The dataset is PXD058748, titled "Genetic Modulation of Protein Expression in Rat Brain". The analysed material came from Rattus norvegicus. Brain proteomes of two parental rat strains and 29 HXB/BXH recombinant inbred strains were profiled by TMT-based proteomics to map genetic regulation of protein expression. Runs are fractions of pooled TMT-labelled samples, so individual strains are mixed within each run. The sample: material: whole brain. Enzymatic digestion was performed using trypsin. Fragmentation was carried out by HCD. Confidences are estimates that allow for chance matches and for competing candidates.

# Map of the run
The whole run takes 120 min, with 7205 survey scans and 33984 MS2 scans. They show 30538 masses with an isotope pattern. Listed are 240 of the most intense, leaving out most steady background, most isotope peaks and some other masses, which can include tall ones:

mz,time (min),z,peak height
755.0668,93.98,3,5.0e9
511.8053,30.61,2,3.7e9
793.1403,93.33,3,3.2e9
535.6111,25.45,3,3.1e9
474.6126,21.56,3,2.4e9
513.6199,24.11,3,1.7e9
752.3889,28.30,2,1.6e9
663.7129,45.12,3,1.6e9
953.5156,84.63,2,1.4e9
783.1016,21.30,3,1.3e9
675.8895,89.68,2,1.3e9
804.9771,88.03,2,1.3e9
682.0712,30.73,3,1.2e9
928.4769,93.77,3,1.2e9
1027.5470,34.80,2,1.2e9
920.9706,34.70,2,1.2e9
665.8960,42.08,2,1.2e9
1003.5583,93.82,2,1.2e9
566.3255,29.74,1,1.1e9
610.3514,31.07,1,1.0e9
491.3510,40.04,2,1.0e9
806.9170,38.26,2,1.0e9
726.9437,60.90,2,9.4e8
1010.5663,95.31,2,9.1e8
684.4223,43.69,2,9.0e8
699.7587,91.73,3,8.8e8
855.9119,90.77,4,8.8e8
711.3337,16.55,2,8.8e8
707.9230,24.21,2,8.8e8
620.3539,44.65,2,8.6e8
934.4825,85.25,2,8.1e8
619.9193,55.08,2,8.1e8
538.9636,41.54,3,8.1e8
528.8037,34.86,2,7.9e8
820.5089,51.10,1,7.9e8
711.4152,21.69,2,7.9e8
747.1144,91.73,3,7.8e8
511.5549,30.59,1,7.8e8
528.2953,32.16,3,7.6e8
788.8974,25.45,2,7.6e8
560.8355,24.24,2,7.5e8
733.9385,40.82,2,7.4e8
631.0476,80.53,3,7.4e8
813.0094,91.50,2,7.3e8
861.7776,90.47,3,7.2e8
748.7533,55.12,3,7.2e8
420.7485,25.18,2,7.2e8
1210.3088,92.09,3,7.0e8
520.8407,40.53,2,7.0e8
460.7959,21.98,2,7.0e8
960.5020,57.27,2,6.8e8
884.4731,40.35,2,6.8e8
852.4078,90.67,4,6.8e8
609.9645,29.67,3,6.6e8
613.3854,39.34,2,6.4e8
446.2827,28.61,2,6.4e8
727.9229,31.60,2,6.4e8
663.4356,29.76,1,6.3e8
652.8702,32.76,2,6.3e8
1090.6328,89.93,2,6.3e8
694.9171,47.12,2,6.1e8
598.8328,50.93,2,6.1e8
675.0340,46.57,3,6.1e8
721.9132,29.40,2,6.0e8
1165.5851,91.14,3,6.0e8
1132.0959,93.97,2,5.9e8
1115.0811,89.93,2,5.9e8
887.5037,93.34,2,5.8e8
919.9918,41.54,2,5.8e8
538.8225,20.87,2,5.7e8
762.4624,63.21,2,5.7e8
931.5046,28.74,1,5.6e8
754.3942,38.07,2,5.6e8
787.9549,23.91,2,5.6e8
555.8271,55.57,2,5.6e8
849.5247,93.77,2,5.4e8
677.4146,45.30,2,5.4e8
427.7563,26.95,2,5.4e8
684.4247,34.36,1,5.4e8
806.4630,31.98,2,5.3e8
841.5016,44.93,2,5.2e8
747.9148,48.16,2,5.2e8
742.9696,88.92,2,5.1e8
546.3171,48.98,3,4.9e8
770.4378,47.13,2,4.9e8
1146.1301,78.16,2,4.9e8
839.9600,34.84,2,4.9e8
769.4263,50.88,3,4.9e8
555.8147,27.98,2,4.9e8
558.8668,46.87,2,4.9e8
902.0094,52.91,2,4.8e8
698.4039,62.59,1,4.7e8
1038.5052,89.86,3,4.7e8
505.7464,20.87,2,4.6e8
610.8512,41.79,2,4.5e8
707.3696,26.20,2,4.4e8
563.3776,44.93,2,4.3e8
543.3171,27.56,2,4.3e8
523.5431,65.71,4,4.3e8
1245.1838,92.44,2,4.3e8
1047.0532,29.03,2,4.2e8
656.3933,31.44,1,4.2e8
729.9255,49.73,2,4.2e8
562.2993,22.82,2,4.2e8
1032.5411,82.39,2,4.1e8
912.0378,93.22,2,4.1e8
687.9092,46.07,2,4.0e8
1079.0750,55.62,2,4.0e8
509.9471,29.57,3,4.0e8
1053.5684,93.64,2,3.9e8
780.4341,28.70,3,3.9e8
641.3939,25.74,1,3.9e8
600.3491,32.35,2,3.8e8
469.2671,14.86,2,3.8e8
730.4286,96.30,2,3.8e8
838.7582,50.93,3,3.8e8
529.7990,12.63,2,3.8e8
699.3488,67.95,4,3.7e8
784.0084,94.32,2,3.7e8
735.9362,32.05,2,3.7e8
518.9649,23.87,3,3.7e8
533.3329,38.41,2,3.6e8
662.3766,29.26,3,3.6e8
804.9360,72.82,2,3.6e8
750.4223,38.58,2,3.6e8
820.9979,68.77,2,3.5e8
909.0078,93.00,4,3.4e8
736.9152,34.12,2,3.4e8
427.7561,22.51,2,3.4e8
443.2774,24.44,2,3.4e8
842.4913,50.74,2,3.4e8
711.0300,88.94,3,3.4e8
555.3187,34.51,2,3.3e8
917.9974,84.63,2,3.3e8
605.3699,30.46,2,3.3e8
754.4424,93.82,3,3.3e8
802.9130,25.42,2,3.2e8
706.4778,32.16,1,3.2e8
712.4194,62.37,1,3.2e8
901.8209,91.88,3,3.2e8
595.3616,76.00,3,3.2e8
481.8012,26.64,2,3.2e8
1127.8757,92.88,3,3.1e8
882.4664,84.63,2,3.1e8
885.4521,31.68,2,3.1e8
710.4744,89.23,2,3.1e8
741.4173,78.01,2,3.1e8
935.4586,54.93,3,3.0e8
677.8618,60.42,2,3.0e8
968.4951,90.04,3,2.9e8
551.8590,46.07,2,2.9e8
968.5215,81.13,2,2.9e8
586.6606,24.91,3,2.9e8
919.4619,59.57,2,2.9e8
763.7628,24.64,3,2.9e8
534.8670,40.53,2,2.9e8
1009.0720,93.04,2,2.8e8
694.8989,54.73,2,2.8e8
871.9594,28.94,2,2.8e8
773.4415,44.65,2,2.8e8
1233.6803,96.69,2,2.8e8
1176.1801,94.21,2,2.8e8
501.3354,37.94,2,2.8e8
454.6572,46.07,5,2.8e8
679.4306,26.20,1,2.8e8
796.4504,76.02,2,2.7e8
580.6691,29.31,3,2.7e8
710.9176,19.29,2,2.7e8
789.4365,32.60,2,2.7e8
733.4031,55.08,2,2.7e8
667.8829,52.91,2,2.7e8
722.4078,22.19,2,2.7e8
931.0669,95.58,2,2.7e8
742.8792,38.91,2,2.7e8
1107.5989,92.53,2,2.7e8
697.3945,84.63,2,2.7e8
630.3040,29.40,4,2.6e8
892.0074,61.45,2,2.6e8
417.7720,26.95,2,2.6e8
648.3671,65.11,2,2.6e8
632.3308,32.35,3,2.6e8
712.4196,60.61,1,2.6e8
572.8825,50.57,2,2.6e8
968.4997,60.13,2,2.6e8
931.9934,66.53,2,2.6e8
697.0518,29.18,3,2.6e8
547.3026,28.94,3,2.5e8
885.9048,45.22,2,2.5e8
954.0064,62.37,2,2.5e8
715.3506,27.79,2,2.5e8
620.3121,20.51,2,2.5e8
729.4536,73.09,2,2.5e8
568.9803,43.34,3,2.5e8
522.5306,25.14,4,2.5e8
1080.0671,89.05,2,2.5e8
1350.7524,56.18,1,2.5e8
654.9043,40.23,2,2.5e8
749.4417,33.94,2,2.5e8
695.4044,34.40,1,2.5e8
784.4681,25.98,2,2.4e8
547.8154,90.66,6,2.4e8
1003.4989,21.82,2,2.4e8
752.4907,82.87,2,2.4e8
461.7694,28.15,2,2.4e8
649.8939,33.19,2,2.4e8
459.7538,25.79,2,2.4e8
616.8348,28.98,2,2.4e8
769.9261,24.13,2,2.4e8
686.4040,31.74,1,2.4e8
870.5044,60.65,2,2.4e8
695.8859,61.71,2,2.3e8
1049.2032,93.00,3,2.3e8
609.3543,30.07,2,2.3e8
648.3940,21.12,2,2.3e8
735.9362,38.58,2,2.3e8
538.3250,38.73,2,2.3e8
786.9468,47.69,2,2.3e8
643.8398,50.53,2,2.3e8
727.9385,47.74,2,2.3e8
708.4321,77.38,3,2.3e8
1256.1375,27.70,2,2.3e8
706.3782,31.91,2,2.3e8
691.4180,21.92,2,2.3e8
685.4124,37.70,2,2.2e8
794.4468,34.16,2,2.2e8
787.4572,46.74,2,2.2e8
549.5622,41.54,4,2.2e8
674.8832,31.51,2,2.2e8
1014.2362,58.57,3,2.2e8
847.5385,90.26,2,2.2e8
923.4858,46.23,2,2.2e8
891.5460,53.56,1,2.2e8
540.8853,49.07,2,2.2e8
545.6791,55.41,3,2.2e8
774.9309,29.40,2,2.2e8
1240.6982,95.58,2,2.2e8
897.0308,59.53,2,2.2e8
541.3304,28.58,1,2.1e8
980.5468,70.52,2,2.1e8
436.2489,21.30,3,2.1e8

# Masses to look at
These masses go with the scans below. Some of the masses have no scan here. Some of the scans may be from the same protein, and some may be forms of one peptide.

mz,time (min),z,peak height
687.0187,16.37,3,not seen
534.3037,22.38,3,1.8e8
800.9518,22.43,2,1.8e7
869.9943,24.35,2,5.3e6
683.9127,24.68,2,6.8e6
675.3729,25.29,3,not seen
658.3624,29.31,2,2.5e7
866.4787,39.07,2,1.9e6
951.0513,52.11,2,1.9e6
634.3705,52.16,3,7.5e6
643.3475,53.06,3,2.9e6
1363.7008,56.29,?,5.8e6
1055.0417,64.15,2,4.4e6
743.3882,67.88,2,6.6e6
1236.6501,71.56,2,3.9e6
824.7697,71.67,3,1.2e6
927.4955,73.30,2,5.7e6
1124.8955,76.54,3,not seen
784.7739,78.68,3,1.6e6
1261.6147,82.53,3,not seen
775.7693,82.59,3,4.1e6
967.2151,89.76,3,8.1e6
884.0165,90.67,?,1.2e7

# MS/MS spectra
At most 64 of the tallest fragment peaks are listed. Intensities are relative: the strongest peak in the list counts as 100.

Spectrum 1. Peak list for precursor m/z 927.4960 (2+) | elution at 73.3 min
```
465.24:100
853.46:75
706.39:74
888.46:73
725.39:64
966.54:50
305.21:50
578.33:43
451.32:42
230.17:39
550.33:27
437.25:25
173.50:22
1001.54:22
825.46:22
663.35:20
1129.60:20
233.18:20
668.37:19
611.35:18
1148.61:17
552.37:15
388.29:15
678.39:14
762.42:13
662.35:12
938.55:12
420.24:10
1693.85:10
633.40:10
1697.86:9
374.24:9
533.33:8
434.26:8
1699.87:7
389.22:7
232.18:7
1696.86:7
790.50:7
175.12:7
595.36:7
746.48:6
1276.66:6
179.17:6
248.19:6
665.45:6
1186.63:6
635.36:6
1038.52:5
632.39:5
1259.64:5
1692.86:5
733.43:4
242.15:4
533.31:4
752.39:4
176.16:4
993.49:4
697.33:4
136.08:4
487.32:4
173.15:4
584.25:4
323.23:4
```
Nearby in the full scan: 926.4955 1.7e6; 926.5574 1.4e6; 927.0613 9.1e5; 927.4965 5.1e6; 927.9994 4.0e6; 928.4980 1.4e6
Sequence: [TMTpro]-C[Carbamidomethyl]IQFIYGGC[Carbamidomethyl]K[TMTpro]
Probability: 99%
Lower-ranked matches: -
Annotation:
465.24 → b1
853.46 → b4
706.39 → b3
888.46 → y5
725.39 → y4
966.54 → b5
305.21 → whole tag
578.33 → b2
451.32 → y1
550.33 → a2
437.25 → a1
1001.54 → y6
825.46 → a4
1129.60 → b6
668.37 → y3
611.35 → y2
1148.61 → y7
678.39 → a3
938.55 → a5
389.22 → internal-IQF
1276.66 → y8
1186.63 → b7
1259.64 → y8-17
242.15 → internal-IQ
136.08 → immonium Y

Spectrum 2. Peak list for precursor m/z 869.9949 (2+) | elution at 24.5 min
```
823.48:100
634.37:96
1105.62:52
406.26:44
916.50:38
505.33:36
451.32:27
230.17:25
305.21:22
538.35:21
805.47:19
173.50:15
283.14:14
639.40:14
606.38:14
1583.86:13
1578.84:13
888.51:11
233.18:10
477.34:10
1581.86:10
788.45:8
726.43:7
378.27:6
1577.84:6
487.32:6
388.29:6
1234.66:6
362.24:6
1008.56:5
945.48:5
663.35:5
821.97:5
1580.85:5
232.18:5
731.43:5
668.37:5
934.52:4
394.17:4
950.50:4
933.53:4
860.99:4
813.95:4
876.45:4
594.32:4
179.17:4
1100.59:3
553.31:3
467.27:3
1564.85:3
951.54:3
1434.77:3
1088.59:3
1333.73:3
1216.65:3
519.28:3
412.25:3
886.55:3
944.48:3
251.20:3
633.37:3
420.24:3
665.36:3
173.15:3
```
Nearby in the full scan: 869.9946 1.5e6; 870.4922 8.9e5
Sequence: [TMTpro]-TVEPGQPSTSK[TMTpro]
Probability: 99%
Lower-ranked matches: -
Annotation:
823.48 → y5
634.37 → b3
1105.62 → y8
406.26 → b1
916.50 → b6
505.33 → b2
451.32 → y1
305.21 → whole tag
538.35 → y2
805.47 → y5-18
283.14 → internal-PGQ
639.40 → y3
606.38 → a3
888.51 → a6
477.34 → a2
788.45 → b5
726.43 → y4
378.27 → a1
487.32 → b2-18
1234.66 → y9
1008.56 → y7
731.43 → b4
934.52 → y6-17
933.53 → y6-18
860.99 → precursor-18^2
1100.59 → b8
553.31 → y8^2
467.27 → y6-18^2
951.54 → y6
1088.59 → y8-17
1333.73 → y10
1216.65 → y9-18
412.25 → y5^2

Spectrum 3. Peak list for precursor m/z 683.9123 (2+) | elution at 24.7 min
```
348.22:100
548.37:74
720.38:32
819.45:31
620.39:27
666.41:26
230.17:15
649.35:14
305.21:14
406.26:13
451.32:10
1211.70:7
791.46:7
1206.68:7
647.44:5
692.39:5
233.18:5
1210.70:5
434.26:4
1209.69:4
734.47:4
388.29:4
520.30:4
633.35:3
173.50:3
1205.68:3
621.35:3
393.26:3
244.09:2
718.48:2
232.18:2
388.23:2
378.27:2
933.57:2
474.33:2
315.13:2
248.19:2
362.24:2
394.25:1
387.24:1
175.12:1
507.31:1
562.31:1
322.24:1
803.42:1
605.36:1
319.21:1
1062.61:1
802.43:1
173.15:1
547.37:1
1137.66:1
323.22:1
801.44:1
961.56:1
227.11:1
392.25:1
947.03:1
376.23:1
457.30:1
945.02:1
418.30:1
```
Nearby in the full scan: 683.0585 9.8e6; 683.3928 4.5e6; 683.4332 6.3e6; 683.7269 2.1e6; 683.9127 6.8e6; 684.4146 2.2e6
Sequence: [TMTpro]-TNEAVPK[TMTpro]
Probability: 98%
Lower-ranked matches: -
Annotation:
548.37 → y2
720.38 → b4
819.45 → b5
649.35 → b3
305.21 → whole tag
406.26 → b1
451.32 → y1
791.46 → a5
647.44 → y3
692.39 → a4
520.30 → b2
621.35 → a3
244.09 → internal-NE
718.48 → y4
378.27 → a1
315.13 → internal-NEA
803.42 → b5-17 iso1
802.43 → b5-17
801.44 → b5-18
961.56 → y6

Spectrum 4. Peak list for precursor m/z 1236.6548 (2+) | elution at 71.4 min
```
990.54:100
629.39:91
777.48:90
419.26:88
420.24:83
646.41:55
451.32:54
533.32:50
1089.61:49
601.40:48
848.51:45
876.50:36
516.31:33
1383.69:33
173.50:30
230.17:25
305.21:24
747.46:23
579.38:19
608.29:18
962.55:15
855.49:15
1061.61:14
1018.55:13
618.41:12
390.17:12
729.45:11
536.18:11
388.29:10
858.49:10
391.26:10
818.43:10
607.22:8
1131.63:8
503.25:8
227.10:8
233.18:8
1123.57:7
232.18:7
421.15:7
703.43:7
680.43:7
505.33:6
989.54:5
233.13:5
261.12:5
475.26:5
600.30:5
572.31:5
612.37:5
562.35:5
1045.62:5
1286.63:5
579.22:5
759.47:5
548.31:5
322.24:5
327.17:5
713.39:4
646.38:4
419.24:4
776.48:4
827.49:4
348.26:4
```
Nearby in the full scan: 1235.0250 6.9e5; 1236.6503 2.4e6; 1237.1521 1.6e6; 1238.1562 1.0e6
Sequence: [TMTpro]-DLLTENVPYC[Carbamidomethyl]DAPTQK[TMTpro]
Probability: 99%
Lower-ranked matches: -
Annotation:
990.54 → b6
777.48 → y4
420.24 → b1
646.41 → b3
451.32 → y1
533.32 → b2
1089.61 → b7
848.51 → y5
876.50 → b5
1383.69 → y9
305.21 → whole tag
747.46 → b4
579.38 → y2
962.55 → a6
1061.61 → a7
618.41 → a3
729.45 → b4-18
536.18 → internal-PYC[Carbamidomethyl]D
858.49 → b5-18
607.22 → internal-PYC[Carbamidomethyl]DA
1123.57 → y7
421.15 → internal-PYC[Carbamidomethyl]
680.43 → y3
505.33 → a2
233.13 → internal-PY-28
261.12 → internal-PY
562.35 → y2-17
1286.63 → y8
759.47 → y4-18
327.17 → internal-PTQ

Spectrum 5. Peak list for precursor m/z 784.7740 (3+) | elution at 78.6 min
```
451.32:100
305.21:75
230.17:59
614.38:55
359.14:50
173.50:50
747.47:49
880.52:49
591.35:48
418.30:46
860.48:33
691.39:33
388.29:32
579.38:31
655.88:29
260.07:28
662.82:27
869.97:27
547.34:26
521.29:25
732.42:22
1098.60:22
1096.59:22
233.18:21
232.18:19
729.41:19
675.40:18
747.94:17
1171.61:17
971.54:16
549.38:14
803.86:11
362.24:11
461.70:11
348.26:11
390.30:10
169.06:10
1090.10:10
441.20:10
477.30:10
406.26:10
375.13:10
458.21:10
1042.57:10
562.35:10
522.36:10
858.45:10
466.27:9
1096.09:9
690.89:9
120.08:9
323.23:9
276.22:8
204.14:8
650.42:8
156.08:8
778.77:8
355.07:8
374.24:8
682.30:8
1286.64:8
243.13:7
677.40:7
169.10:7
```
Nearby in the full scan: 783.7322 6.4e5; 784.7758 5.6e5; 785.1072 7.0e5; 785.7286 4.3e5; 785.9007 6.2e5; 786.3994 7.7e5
Sequence: [TMTpro]-TDK[TMTpro]LDEALEDYK[TMTpro]
Probability: 99%
Lower-ranked matches: -
Annotation:
451.32 → y1
305.21 → whole tag
614.38 → y2
591.35 → b5^2
691.39 → b7^2
655.88 → b6^2
869.97 → b10^2
521.29 → b2
729.41 → y3
747.94 → b8^2
1171.61 → y7
971.54 → y5
477.30 → b3^2
406.26 → b1
1042.57 → y6
858.45 → y4
778.77 → precursor-18^3
1286.64 → y8

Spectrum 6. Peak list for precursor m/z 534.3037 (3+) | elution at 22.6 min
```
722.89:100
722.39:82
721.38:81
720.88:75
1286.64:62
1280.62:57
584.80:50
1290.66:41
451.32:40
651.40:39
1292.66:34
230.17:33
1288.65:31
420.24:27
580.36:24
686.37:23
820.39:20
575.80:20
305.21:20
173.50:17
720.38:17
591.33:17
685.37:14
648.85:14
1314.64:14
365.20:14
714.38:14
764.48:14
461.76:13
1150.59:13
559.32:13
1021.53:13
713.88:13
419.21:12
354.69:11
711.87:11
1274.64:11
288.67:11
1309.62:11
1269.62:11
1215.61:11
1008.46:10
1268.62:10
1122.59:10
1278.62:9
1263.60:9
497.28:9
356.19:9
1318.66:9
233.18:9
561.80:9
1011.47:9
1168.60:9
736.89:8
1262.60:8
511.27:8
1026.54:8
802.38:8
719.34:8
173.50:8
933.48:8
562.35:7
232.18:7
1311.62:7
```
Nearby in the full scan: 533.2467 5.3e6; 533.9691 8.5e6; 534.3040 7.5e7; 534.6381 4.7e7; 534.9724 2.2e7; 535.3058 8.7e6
Sequence: [TMTpro]-DRC[Carbamidomethyl]TLAEK[TMTpro]
Probability: 99%
Lower-ranked matches: -
Annotation:
451.32 → y1
651.40 → y3
420.24 → b1
580.36 → y2
820.39 → b4-17
575.80 → b7^2
305.21 → whole tag
591.33 → y7^2
764.48 → y4
1150.59 → b7
559.32 → b2-17
419.21 → b4^2
288.67 → b2^2
1122.59 → a7
511.27 → b6^2
719.34 → b3-17
933.48 → b5-17
562.35 → y2-18

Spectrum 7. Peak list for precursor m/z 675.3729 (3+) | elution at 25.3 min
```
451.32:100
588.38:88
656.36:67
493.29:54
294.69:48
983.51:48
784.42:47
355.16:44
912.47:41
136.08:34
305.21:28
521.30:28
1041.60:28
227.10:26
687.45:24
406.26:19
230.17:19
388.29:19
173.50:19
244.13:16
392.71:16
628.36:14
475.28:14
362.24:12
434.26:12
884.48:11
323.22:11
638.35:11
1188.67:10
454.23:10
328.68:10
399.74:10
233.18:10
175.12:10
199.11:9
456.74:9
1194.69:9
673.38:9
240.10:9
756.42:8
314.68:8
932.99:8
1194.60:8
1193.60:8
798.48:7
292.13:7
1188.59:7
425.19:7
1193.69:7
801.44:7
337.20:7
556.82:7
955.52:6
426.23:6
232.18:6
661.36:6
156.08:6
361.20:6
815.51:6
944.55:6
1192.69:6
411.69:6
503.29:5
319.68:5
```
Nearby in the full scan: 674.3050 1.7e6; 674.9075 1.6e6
Sequence: [TMTpro]-TSYQQAPEQVHK[TMTpro]
Probability: 99%
Lower-ranked matches: -
Annotation:
451.32 → y1
588.38 → y2
656.36 → b3
493.29 → b2
294.69 → y2^2
983.51 → b6
784.42 → b4
355.16 → internal-PEQ
912.47 → b5
136.08 → immonium Y
305.21 → whole tag
521.30 → y6^2
1041.60 → y6
227.10 → internal-PE
687.45 → y3
406.26 → b1
628.36 → a3
475.28 → b2-18
884.48 → a5
638.35 → b3-18
454.23 → internal-PEQV
399.74 → y4-17^2
199.11 → internal-PE-28
756.42 → a4
798.48 → y4-17
292.13 → internal-YQ
556.82 → y7^2
955.52 → a6
815.51 → y4
944.55 → y5

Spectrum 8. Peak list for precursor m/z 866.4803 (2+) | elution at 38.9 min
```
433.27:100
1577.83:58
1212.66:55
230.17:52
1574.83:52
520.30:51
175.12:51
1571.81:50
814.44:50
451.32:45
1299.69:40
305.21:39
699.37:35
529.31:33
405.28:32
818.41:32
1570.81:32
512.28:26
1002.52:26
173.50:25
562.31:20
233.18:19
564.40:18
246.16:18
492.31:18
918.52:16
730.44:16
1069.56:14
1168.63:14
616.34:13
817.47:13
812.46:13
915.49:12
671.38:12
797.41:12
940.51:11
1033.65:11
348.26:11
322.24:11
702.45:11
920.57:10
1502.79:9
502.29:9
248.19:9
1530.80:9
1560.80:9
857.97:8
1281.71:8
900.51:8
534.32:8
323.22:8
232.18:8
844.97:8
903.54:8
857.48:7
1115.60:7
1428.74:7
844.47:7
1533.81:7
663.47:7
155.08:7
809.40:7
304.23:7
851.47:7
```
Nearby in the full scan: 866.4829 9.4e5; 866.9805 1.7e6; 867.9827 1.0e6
Sequence: [TMTpro]-QSPISTPTSPGSLR
Probability: 99%
Lower-ranked matches: -
Annotation:
433.27 → b1
1212.66 → y12
520.30 → b2
175.12 → y1
814.44 → y8
1299.69 → y13
305.21 → whole tag
699.37 → y7-18
529.31 → y5
405.28 → a1
512.28 → y5-17
1002.52 → y10
492.31 → a2
918.52 → b6
730.44 → b4
616.34 → y6
817.47 → b5
915.49 → y9
797.41 → y8-17
702.45 → a4
502.29 → b2-18
857.97 → precursor-17^2
900.51 → b6-18
857.48 → precursor-18^2
1115.60 → y11
155.08 → internal-PG

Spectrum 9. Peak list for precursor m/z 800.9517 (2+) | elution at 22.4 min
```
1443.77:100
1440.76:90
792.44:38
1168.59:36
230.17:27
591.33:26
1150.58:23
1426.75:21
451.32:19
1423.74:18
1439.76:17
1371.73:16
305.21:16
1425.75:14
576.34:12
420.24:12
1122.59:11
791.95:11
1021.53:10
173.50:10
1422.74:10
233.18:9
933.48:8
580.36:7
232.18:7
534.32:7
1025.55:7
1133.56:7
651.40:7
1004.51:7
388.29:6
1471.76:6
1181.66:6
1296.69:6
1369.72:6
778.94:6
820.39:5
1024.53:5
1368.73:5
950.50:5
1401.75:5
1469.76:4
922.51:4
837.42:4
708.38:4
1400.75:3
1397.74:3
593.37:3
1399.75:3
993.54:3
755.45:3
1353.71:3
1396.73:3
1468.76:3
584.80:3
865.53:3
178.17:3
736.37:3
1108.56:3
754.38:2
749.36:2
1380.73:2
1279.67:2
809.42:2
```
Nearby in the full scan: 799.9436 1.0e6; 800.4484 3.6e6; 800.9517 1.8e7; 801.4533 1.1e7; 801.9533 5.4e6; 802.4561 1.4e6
Same neutral mass as scan 6, at another charge and at about the same time. Shared peaks include that scan's b1, b7, y1, y2, y3 and y7^2.
Sequence: [TMTpro]-DRC[Carbamidomethyl]TLAEK[TMTpro]
Probability: 99%
Lower-ranked matches: -
Annotation:
792.44 → precursor-17^2
591.33 → y7^2
1150.58 → b7
451.32 → y1
305.21 → whole tag
576.34 → b2
420.24 → b1
1122.59 → a7
791.95 → precursor-18^2
1021.53 → b6
933.48 → b5-17
580.36 → y2
1133.56 → b7-17
651.40 → y3
1004.51 → b6-17
1181.66 → y7
820.39 → b4-17
950.50 → b5
922.51 → a5
837.42 → b4
708.38 → a3
993.54 → a6
865.53 → y5
736.37 → b3
809.42 → a4

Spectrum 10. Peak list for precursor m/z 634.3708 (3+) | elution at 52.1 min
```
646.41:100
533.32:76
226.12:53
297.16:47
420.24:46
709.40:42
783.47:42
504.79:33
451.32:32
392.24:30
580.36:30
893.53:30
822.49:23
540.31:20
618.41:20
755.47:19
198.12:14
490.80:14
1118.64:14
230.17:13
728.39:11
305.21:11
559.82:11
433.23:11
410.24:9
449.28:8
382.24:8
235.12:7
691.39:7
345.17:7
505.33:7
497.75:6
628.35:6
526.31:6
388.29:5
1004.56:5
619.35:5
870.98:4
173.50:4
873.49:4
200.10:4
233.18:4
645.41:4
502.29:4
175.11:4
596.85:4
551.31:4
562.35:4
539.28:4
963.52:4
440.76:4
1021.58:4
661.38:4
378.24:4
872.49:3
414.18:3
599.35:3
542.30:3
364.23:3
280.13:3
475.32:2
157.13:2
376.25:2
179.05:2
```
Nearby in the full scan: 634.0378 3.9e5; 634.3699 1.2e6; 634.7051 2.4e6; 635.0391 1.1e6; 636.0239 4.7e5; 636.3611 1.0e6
Sequence: [TMTpro]-DLIHPQAIEEK[TMTpro]
Probability: 99%
Lower-ranked matches: -
Annotation:
646.41 → b3
533.32 → b2
226.12 → internal-PQ
297.16 → internal-PQA
420.24 → b1
709.40 → y3
783.47 → b4
504.79 → b6^2
451.32 → y1
392.24 → b4^2
580.36 → y2
893.53 → y5
822.49 → y4
540.31 → b7^2
618.41 → a3
755.47 → a4
198.12 → internal-PQ-28
1118.64 → y7
305.21 → whole tag
559.82 → y7^2
410.24 → internal-PQAI
235.12 → internal-HP
691.39 → y3-18
505.33 → a2
628.35 → y8^2
1004.56 → y6-17
619.35 → y8-18^2
200.10 → internal-QA
502.29 → y6-18^2
596.85 → b8^2
551.31 → y7-17^2
562.35 → y2-18
539.28 → internal-PQAIE
440.76 → b5^2
1021.58 → y6
661.38 → b9^2
364.23 → internal-LIH

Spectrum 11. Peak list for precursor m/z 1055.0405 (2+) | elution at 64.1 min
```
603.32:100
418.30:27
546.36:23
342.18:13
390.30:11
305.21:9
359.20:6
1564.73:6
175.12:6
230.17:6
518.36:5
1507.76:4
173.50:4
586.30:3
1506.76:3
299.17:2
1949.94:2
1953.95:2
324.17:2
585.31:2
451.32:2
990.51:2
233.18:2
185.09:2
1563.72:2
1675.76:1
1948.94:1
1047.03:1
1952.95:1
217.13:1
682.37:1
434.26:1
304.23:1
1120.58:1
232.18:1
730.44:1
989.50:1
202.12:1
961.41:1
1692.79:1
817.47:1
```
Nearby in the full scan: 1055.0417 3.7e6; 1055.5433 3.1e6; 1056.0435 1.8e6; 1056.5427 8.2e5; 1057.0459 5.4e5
Sequence: [TMTpro]-LQPSSSSETGLDPFPSR
Probability: 99%
Lower-ranked matches: -
Annotation:
603.32 → y5
418.30 → b1
546.36 → b2
342.18 → y3-17
390.30 → a1
305.21 → whole tag
359.20 → y3
175.12 → y1
518.36 → a2
1507.76 → b12 iso1
586.30 → y5-17
1506.76 → b12
585.31 → y5-18
185.09 → internal-PS
1563.72 → y15
1120.58 → b8
730.44 → b4
989.50 → y9
817.47 → b5

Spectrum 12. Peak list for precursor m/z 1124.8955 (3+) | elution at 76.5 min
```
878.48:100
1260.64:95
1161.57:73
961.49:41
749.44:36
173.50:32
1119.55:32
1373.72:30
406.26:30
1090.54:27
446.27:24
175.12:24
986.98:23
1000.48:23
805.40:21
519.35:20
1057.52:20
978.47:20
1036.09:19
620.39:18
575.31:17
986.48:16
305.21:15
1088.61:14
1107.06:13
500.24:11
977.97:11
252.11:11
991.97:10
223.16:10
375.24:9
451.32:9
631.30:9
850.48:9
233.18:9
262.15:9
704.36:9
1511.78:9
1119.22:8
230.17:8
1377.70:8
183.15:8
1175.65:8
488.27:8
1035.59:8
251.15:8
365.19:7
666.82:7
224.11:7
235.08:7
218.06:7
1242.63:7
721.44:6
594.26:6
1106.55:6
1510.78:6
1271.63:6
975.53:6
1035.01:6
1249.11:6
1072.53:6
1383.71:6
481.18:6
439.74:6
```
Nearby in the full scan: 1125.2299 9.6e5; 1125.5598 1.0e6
Sequence: [TMTpro]-TLTEEPLSSDAANDNHIVAEGVTEEALSR
Probability: 99%
Lower-ranked matches: -
Annotation:
878.48 → b5
1260.64 → y12
1161.57 → y11
961.49 → y9
749.44 → b4
1373.72 → y13
406.26 → b1
1090.54 → y10
446.27 → y4
175.12 → y1
1000.48 → b16^2
805.40 → y7
519.35 → b2
620.39 → b3
575.31 → y5
305.21 → whole tag
1088.61 → b7
1107.06 → b18^2 iso1
500.24 → internal-PLSSD
252.11 → internal-NH
991.97 → b16-17^2
223.16 → internal-HI-28
375.24 → y3
850.48 → a5
262.15 → y2
704.36 → y6
1511.78 → y14 iso1
1119.22 → precursor-17^3
1377.70 → b10
1175.65 → b8
251.15 → internal-HI
365.19 → internal-NHI
224.11 → internal-NH-28
1242.63 → y12-18
721.44 → a4
1106.55 → b18^2
1510.78 → y14
975.53 → b6
1072.53 → y10-18
481.18 → internal-NDNH

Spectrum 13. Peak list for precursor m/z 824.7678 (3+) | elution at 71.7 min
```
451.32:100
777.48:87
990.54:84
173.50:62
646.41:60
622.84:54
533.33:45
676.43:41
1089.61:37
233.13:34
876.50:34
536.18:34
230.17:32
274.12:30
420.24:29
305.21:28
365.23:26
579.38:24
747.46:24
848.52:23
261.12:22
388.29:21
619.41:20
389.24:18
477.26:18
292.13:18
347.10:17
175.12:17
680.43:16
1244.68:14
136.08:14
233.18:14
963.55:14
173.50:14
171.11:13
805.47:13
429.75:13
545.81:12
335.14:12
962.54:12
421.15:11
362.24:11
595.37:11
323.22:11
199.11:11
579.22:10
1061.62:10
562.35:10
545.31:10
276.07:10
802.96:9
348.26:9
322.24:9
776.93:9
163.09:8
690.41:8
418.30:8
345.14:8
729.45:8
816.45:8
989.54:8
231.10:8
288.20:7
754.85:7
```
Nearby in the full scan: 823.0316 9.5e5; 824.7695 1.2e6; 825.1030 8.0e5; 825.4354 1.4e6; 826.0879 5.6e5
Same neutral mass as scan 4, in a different charge state and at about the same time. Shared peaks include scan 4's b5, b6, b7, y1, y2, y3, y4 and y5.
Sequence: [TMTpro]-DLLTENVPYC[Carbamidomethyl]DAPTQK[TMTpro]
Probability: 99%
Lower-ranked matches: -
Annotation:
451.32 → y1
777.48 → y4
990.54 → b6
646.41 → b3
533.33 → b2
1089.61 → b7
233.13 → internal-PY-28
876.50 → b5
536.18 → internal-PYC[Carbamidomethyl]D
420.24 → b1
305.21 → whole tag
579.38 → y2
747.46 → b4
848.52 → y5
261.12 → internal-PY
389.24 → y4^2
347.10 → internal-C[Carbamidomethyl]DA
680.43 → y3
136.08 → immonium Y
963.55 → y6
171.11 → internal-PT-28
962.54 → a6
421.15 → internal-PYC[Carbamidomethyl]
199.11 → internal-PT
1061.62 → a7
562.35 → y2-17
276.07 → internal-C[Carbamidomethyl]D
345.14 → internal-TEN
729.45 → b4-18
231.10 → internal-TE

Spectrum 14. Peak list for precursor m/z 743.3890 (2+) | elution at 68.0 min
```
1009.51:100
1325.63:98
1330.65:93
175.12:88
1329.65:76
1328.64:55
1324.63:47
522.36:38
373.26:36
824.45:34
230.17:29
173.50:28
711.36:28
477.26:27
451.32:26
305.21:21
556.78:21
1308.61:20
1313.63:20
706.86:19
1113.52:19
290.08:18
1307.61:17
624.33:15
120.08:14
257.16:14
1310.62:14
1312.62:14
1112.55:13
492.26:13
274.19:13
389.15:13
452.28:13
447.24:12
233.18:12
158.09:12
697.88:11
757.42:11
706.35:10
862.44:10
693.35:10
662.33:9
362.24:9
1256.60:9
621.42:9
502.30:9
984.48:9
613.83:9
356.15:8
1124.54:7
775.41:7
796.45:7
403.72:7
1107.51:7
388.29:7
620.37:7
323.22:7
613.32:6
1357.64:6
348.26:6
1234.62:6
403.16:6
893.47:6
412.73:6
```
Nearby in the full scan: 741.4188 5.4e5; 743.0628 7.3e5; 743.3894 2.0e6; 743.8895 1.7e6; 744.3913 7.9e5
Sequence: [TMTpro]-GDFSLC[Carbamidomethyl]EVVR
Probability: 99%
Lower-ranked matches: -
Annotation:
1009.51 → y8
175.12 → y1
373.26 → y3
824.45 → b5
711.36 → b4
477.26 → b2
305.21 → whole tag
1113.52 → b7
624.33 → b3
120.08 → immonium F
257.16 → y2-17
274.19 → y2
389.15 → internal-C[Carbamidomethyl]EV
158.09 → y1-17
862.44 → y7
693.35 → b4-18
662.33 → y5
362.24 → b1
502.30 → y4
984.48 → b6
1124.54 → y9
775.41 → y6
796.45 → a5
1107.51 → y9-17
403.16 → internal-LC[Carbamidomethyl]E

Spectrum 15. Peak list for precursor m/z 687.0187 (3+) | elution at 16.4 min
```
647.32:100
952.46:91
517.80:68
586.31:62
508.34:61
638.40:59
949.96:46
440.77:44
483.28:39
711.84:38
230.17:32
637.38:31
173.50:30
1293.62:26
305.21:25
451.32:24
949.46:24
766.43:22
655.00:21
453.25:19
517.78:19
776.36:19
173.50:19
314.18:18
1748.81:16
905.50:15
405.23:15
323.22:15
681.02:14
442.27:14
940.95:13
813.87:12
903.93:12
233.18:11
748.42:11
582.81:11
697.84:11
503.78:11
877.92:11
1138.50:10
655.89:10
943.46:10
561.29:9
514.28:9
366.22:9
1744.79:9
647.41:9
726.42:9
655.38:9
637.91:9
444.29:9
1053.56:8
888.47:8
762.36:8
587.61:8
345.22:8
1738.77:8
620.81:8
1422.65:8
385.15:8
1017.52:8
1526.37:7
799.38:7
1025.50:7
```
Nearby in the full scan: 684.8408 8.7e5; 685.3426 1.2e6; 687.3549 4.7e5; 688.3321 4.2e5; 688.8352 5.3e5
Sequence: [TMTpro]-RVESEESGDEEGK[TMTpro]
Probability: 99%
Lower-ranked matches: -
Annotation:
647.32 → b9^2
508.34 → y2
711.84 → b10^2
637.38 → y3
1293.62 → b9
305.21 → whole tag
451.32 → y1
766.43 → y4
453.25 → b5^2
517.78 → b6^2
776.36 → b11^2
905.50 → b5
681.02 → precursor-18^3
748.42 → y4-18
561.29 → b7^2
888.47 → b5-17
345.22 → b3^2
1422.65 → b10
1017.52 → b6-17
1025.50 → y7

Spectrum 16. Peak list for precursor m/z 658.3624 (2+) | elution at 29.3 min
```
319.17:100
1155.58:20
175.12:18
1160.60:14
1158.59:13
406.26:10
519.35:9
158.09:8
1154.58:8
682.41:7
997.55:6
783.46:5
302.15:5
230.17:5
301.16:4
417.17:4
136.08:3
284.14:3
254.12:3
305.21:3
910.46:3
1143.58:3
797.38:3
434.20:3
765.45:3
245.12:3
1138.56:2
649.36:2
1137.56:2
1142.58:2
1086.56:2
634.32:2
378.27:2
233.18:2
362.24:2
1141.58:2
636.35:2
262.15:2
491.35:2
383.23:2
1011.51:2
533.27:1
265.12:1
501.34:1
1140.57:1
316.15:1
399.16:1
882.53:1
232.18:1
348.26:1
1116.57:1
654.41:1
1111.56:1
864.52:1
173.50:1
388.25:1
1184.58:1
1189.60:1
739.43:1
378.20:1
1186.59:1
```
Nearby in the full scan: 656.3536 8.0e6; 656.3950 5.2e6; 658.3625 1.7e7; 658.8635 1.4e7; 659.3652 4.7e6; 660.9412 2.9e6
Sequence: [TMTpro]-TIYTVDGSR
Probability: 99%
Lower-ranked matches: -
Annotation:
319.17 → y3
175.12 → y1
406.26 → b1
519.35 → b2
158.09 → y1-17
682.41 → b3
997.55 → b6
783.46 → b4
302.15 → y3-17
301.16 → y3-18
417.17 → y4-17
136.08 → immonium Y
305.21 → whole tag
910.46 → y8
797.38 → y7
434.20 → y4
765.45 → b4-18
245.12 → y2-17
649.36 → precursor-18^2
634.32 → y6
378.27 → a1
262.15 → y2
491.35 → a2
533.27 → y5
265.12 → internal-YT
501.34 → b2-18
316.15 → internal-TVD
882.53 → b5
654.41 → a3
864.52 → b5-18
378.20 → internal-IYT

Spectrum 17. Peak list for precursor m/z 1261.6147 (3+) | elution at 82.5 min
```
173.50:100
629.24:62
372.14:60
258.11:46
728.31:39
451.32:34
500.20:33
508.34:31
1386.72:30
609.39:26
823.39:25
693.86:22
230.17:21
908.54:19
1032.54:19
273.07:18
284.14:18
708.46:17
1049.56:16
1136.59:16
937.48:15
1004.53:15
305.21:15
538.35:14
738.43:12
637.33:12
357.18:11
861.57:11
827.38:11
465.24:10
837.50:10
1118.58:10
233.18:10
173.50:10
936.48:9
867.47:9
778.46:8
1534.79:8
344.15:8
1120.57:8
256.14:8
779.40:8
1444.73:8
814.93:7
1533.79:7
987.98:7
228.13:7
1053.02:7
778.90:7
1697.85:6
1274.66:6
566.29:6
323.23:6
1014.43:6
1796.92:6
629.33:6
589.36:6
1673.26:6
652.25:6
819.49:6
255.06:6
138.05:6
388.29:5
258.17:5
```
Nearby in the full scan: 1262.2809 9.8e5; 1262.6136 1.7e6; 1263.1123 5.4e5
Sequence: [TMTpro]-C[Carbamidomethyl]TAGEILSHPWVSDDASQENNMQAEVTGK[TMTpro]
Probability: 99%
Lower-ranked matches: -
Annotation:
258.11 → internal-AGE
451.32 → y1
508.34 → y2
609.39 → y3
823.39 → b5
908.54 → y6
708.46 → y4
1049.56 → b7
1136.59 → b8
305.21 → whole tag
637.33 → b3
465.24 → b1
837.50 → y5
1118.58 → b8-18
936.48 → b6
779.40 → b11^2 iso1
778.90 → b11^2
566.29 → b2
819.49 → y5-18

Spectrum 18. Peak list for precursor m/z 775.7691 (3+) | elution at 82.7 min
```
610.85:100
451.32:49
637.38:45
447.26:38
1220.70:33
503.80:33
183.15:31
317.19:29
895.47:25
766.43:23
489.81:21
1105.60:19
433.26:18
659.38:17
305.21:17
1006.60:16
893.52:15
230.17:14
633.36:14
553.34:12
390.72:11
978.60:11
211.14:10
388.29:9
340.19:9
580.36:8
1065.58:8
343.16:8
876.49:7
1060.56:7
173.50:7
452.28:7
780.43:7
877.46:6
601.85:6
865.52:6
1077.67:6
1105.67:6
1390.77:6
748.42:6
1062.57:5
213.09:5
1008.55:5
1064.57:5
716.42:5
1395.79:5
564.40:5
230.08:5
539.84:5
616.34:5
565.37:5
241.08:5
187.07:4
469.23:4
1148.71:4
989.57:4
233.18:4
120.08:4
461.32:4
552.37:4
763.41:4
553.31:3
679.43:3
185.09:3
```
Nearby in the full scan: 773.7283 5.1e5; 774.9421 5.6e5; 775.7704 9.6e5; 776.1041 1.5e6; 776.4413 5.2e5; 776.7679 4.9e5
Sequence: [TMTpro]-RGDFLIVDPIEEGEK[TMTpro]
Probability: 99%
Lower-ranked matches: -
Annotation:
610.85 → b8^2
451.32 → y1
637.38 → y3
447.26 → b5^2
1220.70 → b8
503.80 → b6^2
183.15 → internal-PI-28
317.19 → b3^2
895.47 → y5
766.43 → y4
1105.60 → y7
659.38 → b9^2
305.21 → whole tag
1006.60 → b6
893.52 → b5
633.36 → b3
553.34 → b7^2
390.72 → b4^2
978.60 → a6
211.14 → internal-PI
340.19 → internal-PIE
580.36 → y2
876.49 → b5-17
780.43 → b4
877.46 → y5-18
601.85 → b8-18^2
865.52 → a5
1077.67 → a7
1105.67 → b7
748.42 → y4-18
213.09 → internal-DP
1008.55 → y6
616.34 → b3-17
187.07 → internal-EG
469.23 → internal-PIEE
989.57 → b6-17
120.08 → immonium F
461.32 → b1
763.41 → b4-17
553.31 → y7^2
185.09 → internal-DP-28

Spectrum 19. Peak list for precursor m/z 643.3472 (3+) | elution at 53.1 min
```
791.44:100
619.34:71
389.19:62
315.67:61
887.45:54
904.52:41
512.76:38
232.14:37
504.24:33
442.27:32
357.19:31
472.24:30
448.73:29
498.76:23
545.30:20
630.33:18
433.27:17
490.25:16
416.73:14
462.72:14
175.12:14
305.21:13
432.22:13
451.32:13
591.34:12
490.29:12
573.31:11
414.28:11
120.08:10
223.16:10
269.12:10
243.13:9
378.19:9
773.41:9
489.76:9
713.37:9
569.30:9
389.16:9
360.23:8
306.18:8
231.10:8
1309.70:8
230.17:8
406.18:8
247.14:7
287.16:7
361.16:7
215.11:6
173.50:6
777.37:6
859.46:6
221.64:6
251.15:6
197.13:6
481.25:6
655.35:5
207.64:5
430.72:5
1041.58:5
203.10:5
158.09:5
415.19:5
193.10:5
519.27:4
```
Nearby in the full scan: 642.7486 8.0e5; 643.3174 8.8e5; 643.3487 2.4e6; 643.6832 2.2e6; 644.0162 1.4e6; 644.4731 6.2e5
Sequence: [TMTpro]-QGEPGNHIFVLAEGR
Probability: 99%
Lower-ranked matches: -
Annotation:
791.44 → y7
619.34 → b3
887.45 → b6
904.52 → y8
512.76 → b7^2
232.14 → y2
504.24 → b7-17^2
545.30 → y5
433.27 → b1
175.12 → y1
305.21 → whole tag
432.22 → y4
591.34 → a3
490.29 → b2
120.08 → immonium F
223.16 → internal-HI-28
269.12 → internal-PGN
773.41 → b5
569.30 → b8^2
360.23 → internal-IFV
1309.70 → y12
406.18 → internal-PGNH
247.14 → internal-FV
215.11 → y2-17
859.46 → a6
251.15 → internal-HI
655.35 → y12^2
1041.58 → y9
158.09 → y1-17
415.19 → y4-17
519.27 → internal-PGNHI

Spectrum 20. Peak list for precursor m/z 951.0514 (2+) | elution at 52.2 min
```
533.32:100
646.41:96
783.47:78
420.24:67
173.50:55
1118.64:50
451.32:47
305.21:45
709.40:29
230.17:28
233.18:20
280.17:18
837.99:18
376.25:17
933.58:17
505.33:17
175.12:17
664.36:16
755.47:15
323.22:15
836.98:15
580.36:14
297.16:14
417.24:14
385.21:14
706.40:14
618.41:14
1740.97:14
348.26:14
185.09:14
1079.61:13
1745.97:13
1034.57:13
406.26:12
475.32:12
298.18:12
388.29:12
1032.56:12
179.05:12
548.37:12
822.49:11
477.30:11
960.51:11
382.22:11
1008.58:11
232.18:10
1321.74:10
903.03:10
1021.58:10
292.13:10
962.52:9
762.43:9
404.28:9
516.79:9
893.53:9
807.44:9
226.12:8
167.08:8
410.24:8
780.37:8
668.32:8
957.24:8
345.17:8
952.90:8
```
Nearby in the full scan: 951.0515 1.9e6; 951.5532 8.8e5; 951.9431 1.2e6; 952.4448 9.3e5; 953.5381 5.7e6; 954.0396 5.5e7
Same neutral mass as scan 10, in a different charge state and at about the same time. The peaks in common include that scan's b4, y1, y2, y3, y4, y5, y6 and y7.
Sequence: [TMTpro]-DLIHPQAIEEK[TMTpro]
Probability: 99%
Lower-ranked matches: -
Annotation:
533.32 → b2
646.41 → b3
783.47 → b4
420.24 → b1
1118.64 → y7
451.32 → y1
305.21 → whole tag
709.40 → y3
505.33 → a2
755.47 → a4
580.36 → y2
297.16 → internal-PQA
618.41 → a3
1079.61 → b7
822.49 → y4
1008.58 → b6
1321.74 → b9
1021.58 → y6
893.53 → y5
226.12 → internal-PQ
410.24 → internal-PQAI
668.32 → internal-PQAIEE

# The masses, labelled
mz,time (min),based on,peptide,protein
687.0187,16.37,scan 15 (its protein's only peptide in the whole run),[TMTpro]-RVESEESGDEEGK[TMTpro],Ppp1r7 (rests on one peptide)
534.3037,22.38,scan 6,[TMTpro]-DRC[Carbamidomethyl]TLAEK[TMTpro],Cfl1
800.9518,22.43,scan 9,[TMTpro]-DRC[Carbamidomethyl]TLAEK[TMTpro],Cfl1
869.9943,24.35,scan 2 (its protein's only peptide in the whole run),[TMTpro]-TVEPGQPSTSK[TMTpro],Aven (rests on one peptide)
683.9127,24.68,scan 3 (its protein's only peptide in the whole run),[TMTpro]-TNEAVPK[TMTpro],Cntn5 (rests on one peptide)
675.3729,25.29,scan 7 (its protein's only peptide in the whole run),[TMTpro]-TSYQQAPEQVHK[TMTpro],Chpt1 (rests on one peptide)
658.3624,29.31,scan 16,[TMTpro]-TIYTVDGSR,Dclk2
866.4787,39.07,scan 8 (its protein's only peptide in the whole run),[TMTpro]-QSPISTPTSPGSLR,Dcx (rests on one peptide)
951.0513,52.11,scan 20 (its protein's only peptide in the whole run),[TMTpro]-DLIHPQAIEEK[TMTpro],Ate1 (rests on one peptide)
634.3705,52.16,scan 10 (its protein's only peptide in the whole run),[TMTpro]-DLIHPQAIEEK[TMTpro],Ate1 (rests on one peptide)
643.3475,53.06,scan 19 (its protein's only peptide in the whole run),[TMTpro]-QGEPGNHIFVLAEGR,Prkg2 (rests on one peptide)
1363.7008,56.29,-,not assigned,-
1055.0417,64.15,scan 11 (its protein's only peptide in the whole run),[TMTpro]-LQPSSSSETGLDPFPSR,Atxn2l (rests on one peptide)
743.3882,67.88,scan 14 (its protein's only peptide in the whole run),[TMTpro]-GDFSLC[Carbamidomethyl]EVVR,Thnsl2 (rests on one peptide)
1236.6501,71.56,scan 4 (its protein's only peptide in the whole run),[TMTpro]-DLLTENVPYC[Carbamidomethyl]DAPTQK[TMTpro],Lyrm7 (rests on one peptide)
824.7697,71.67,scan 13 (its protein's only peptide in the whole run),[TMTpro]-DLLTENVPYC[Carbamidomethyl]DAPTQK[TMTpro],Lyrm7 (rests on one peptide)
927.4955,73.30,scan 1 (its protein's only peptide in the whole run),[TMTpro]-C[Carbamidomethyl]IQFIYGGC[Carbamidomethyl]K[TMTpro],Ambp (rests on one peptide)
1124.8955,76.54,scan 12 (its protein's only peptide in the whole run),[TMTpro]-TLTEEPLSSDAANDNHIVAEGVTEEALSR,Ttc39c (rests on one peptide)
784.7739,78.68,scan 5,[TMTpro]-TDK[TMTpro]LDEALEDYK[TMTpro],Ttc1
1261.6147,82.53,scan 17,[TMTpro]-C[Carbamidomethyl]TAGEILSHPWVSDDASQENNMQAEVTGK[TMTpro],Dclk2
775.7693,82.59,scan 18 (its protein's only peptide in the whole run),[TMTpro]-RGDFLIVDPIEEGEK[TMTpro],Eif1ad (rests on one peptide)
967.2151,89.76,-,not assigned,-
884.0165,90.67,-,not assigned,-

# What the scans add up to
- Scans 16 and 17: 2 peptides of Serine/threonine-protein kinase DCLK2 (Dclk2, Q5MPA9). These scans cover residues 122-130 and 655-683 of its 767 residues.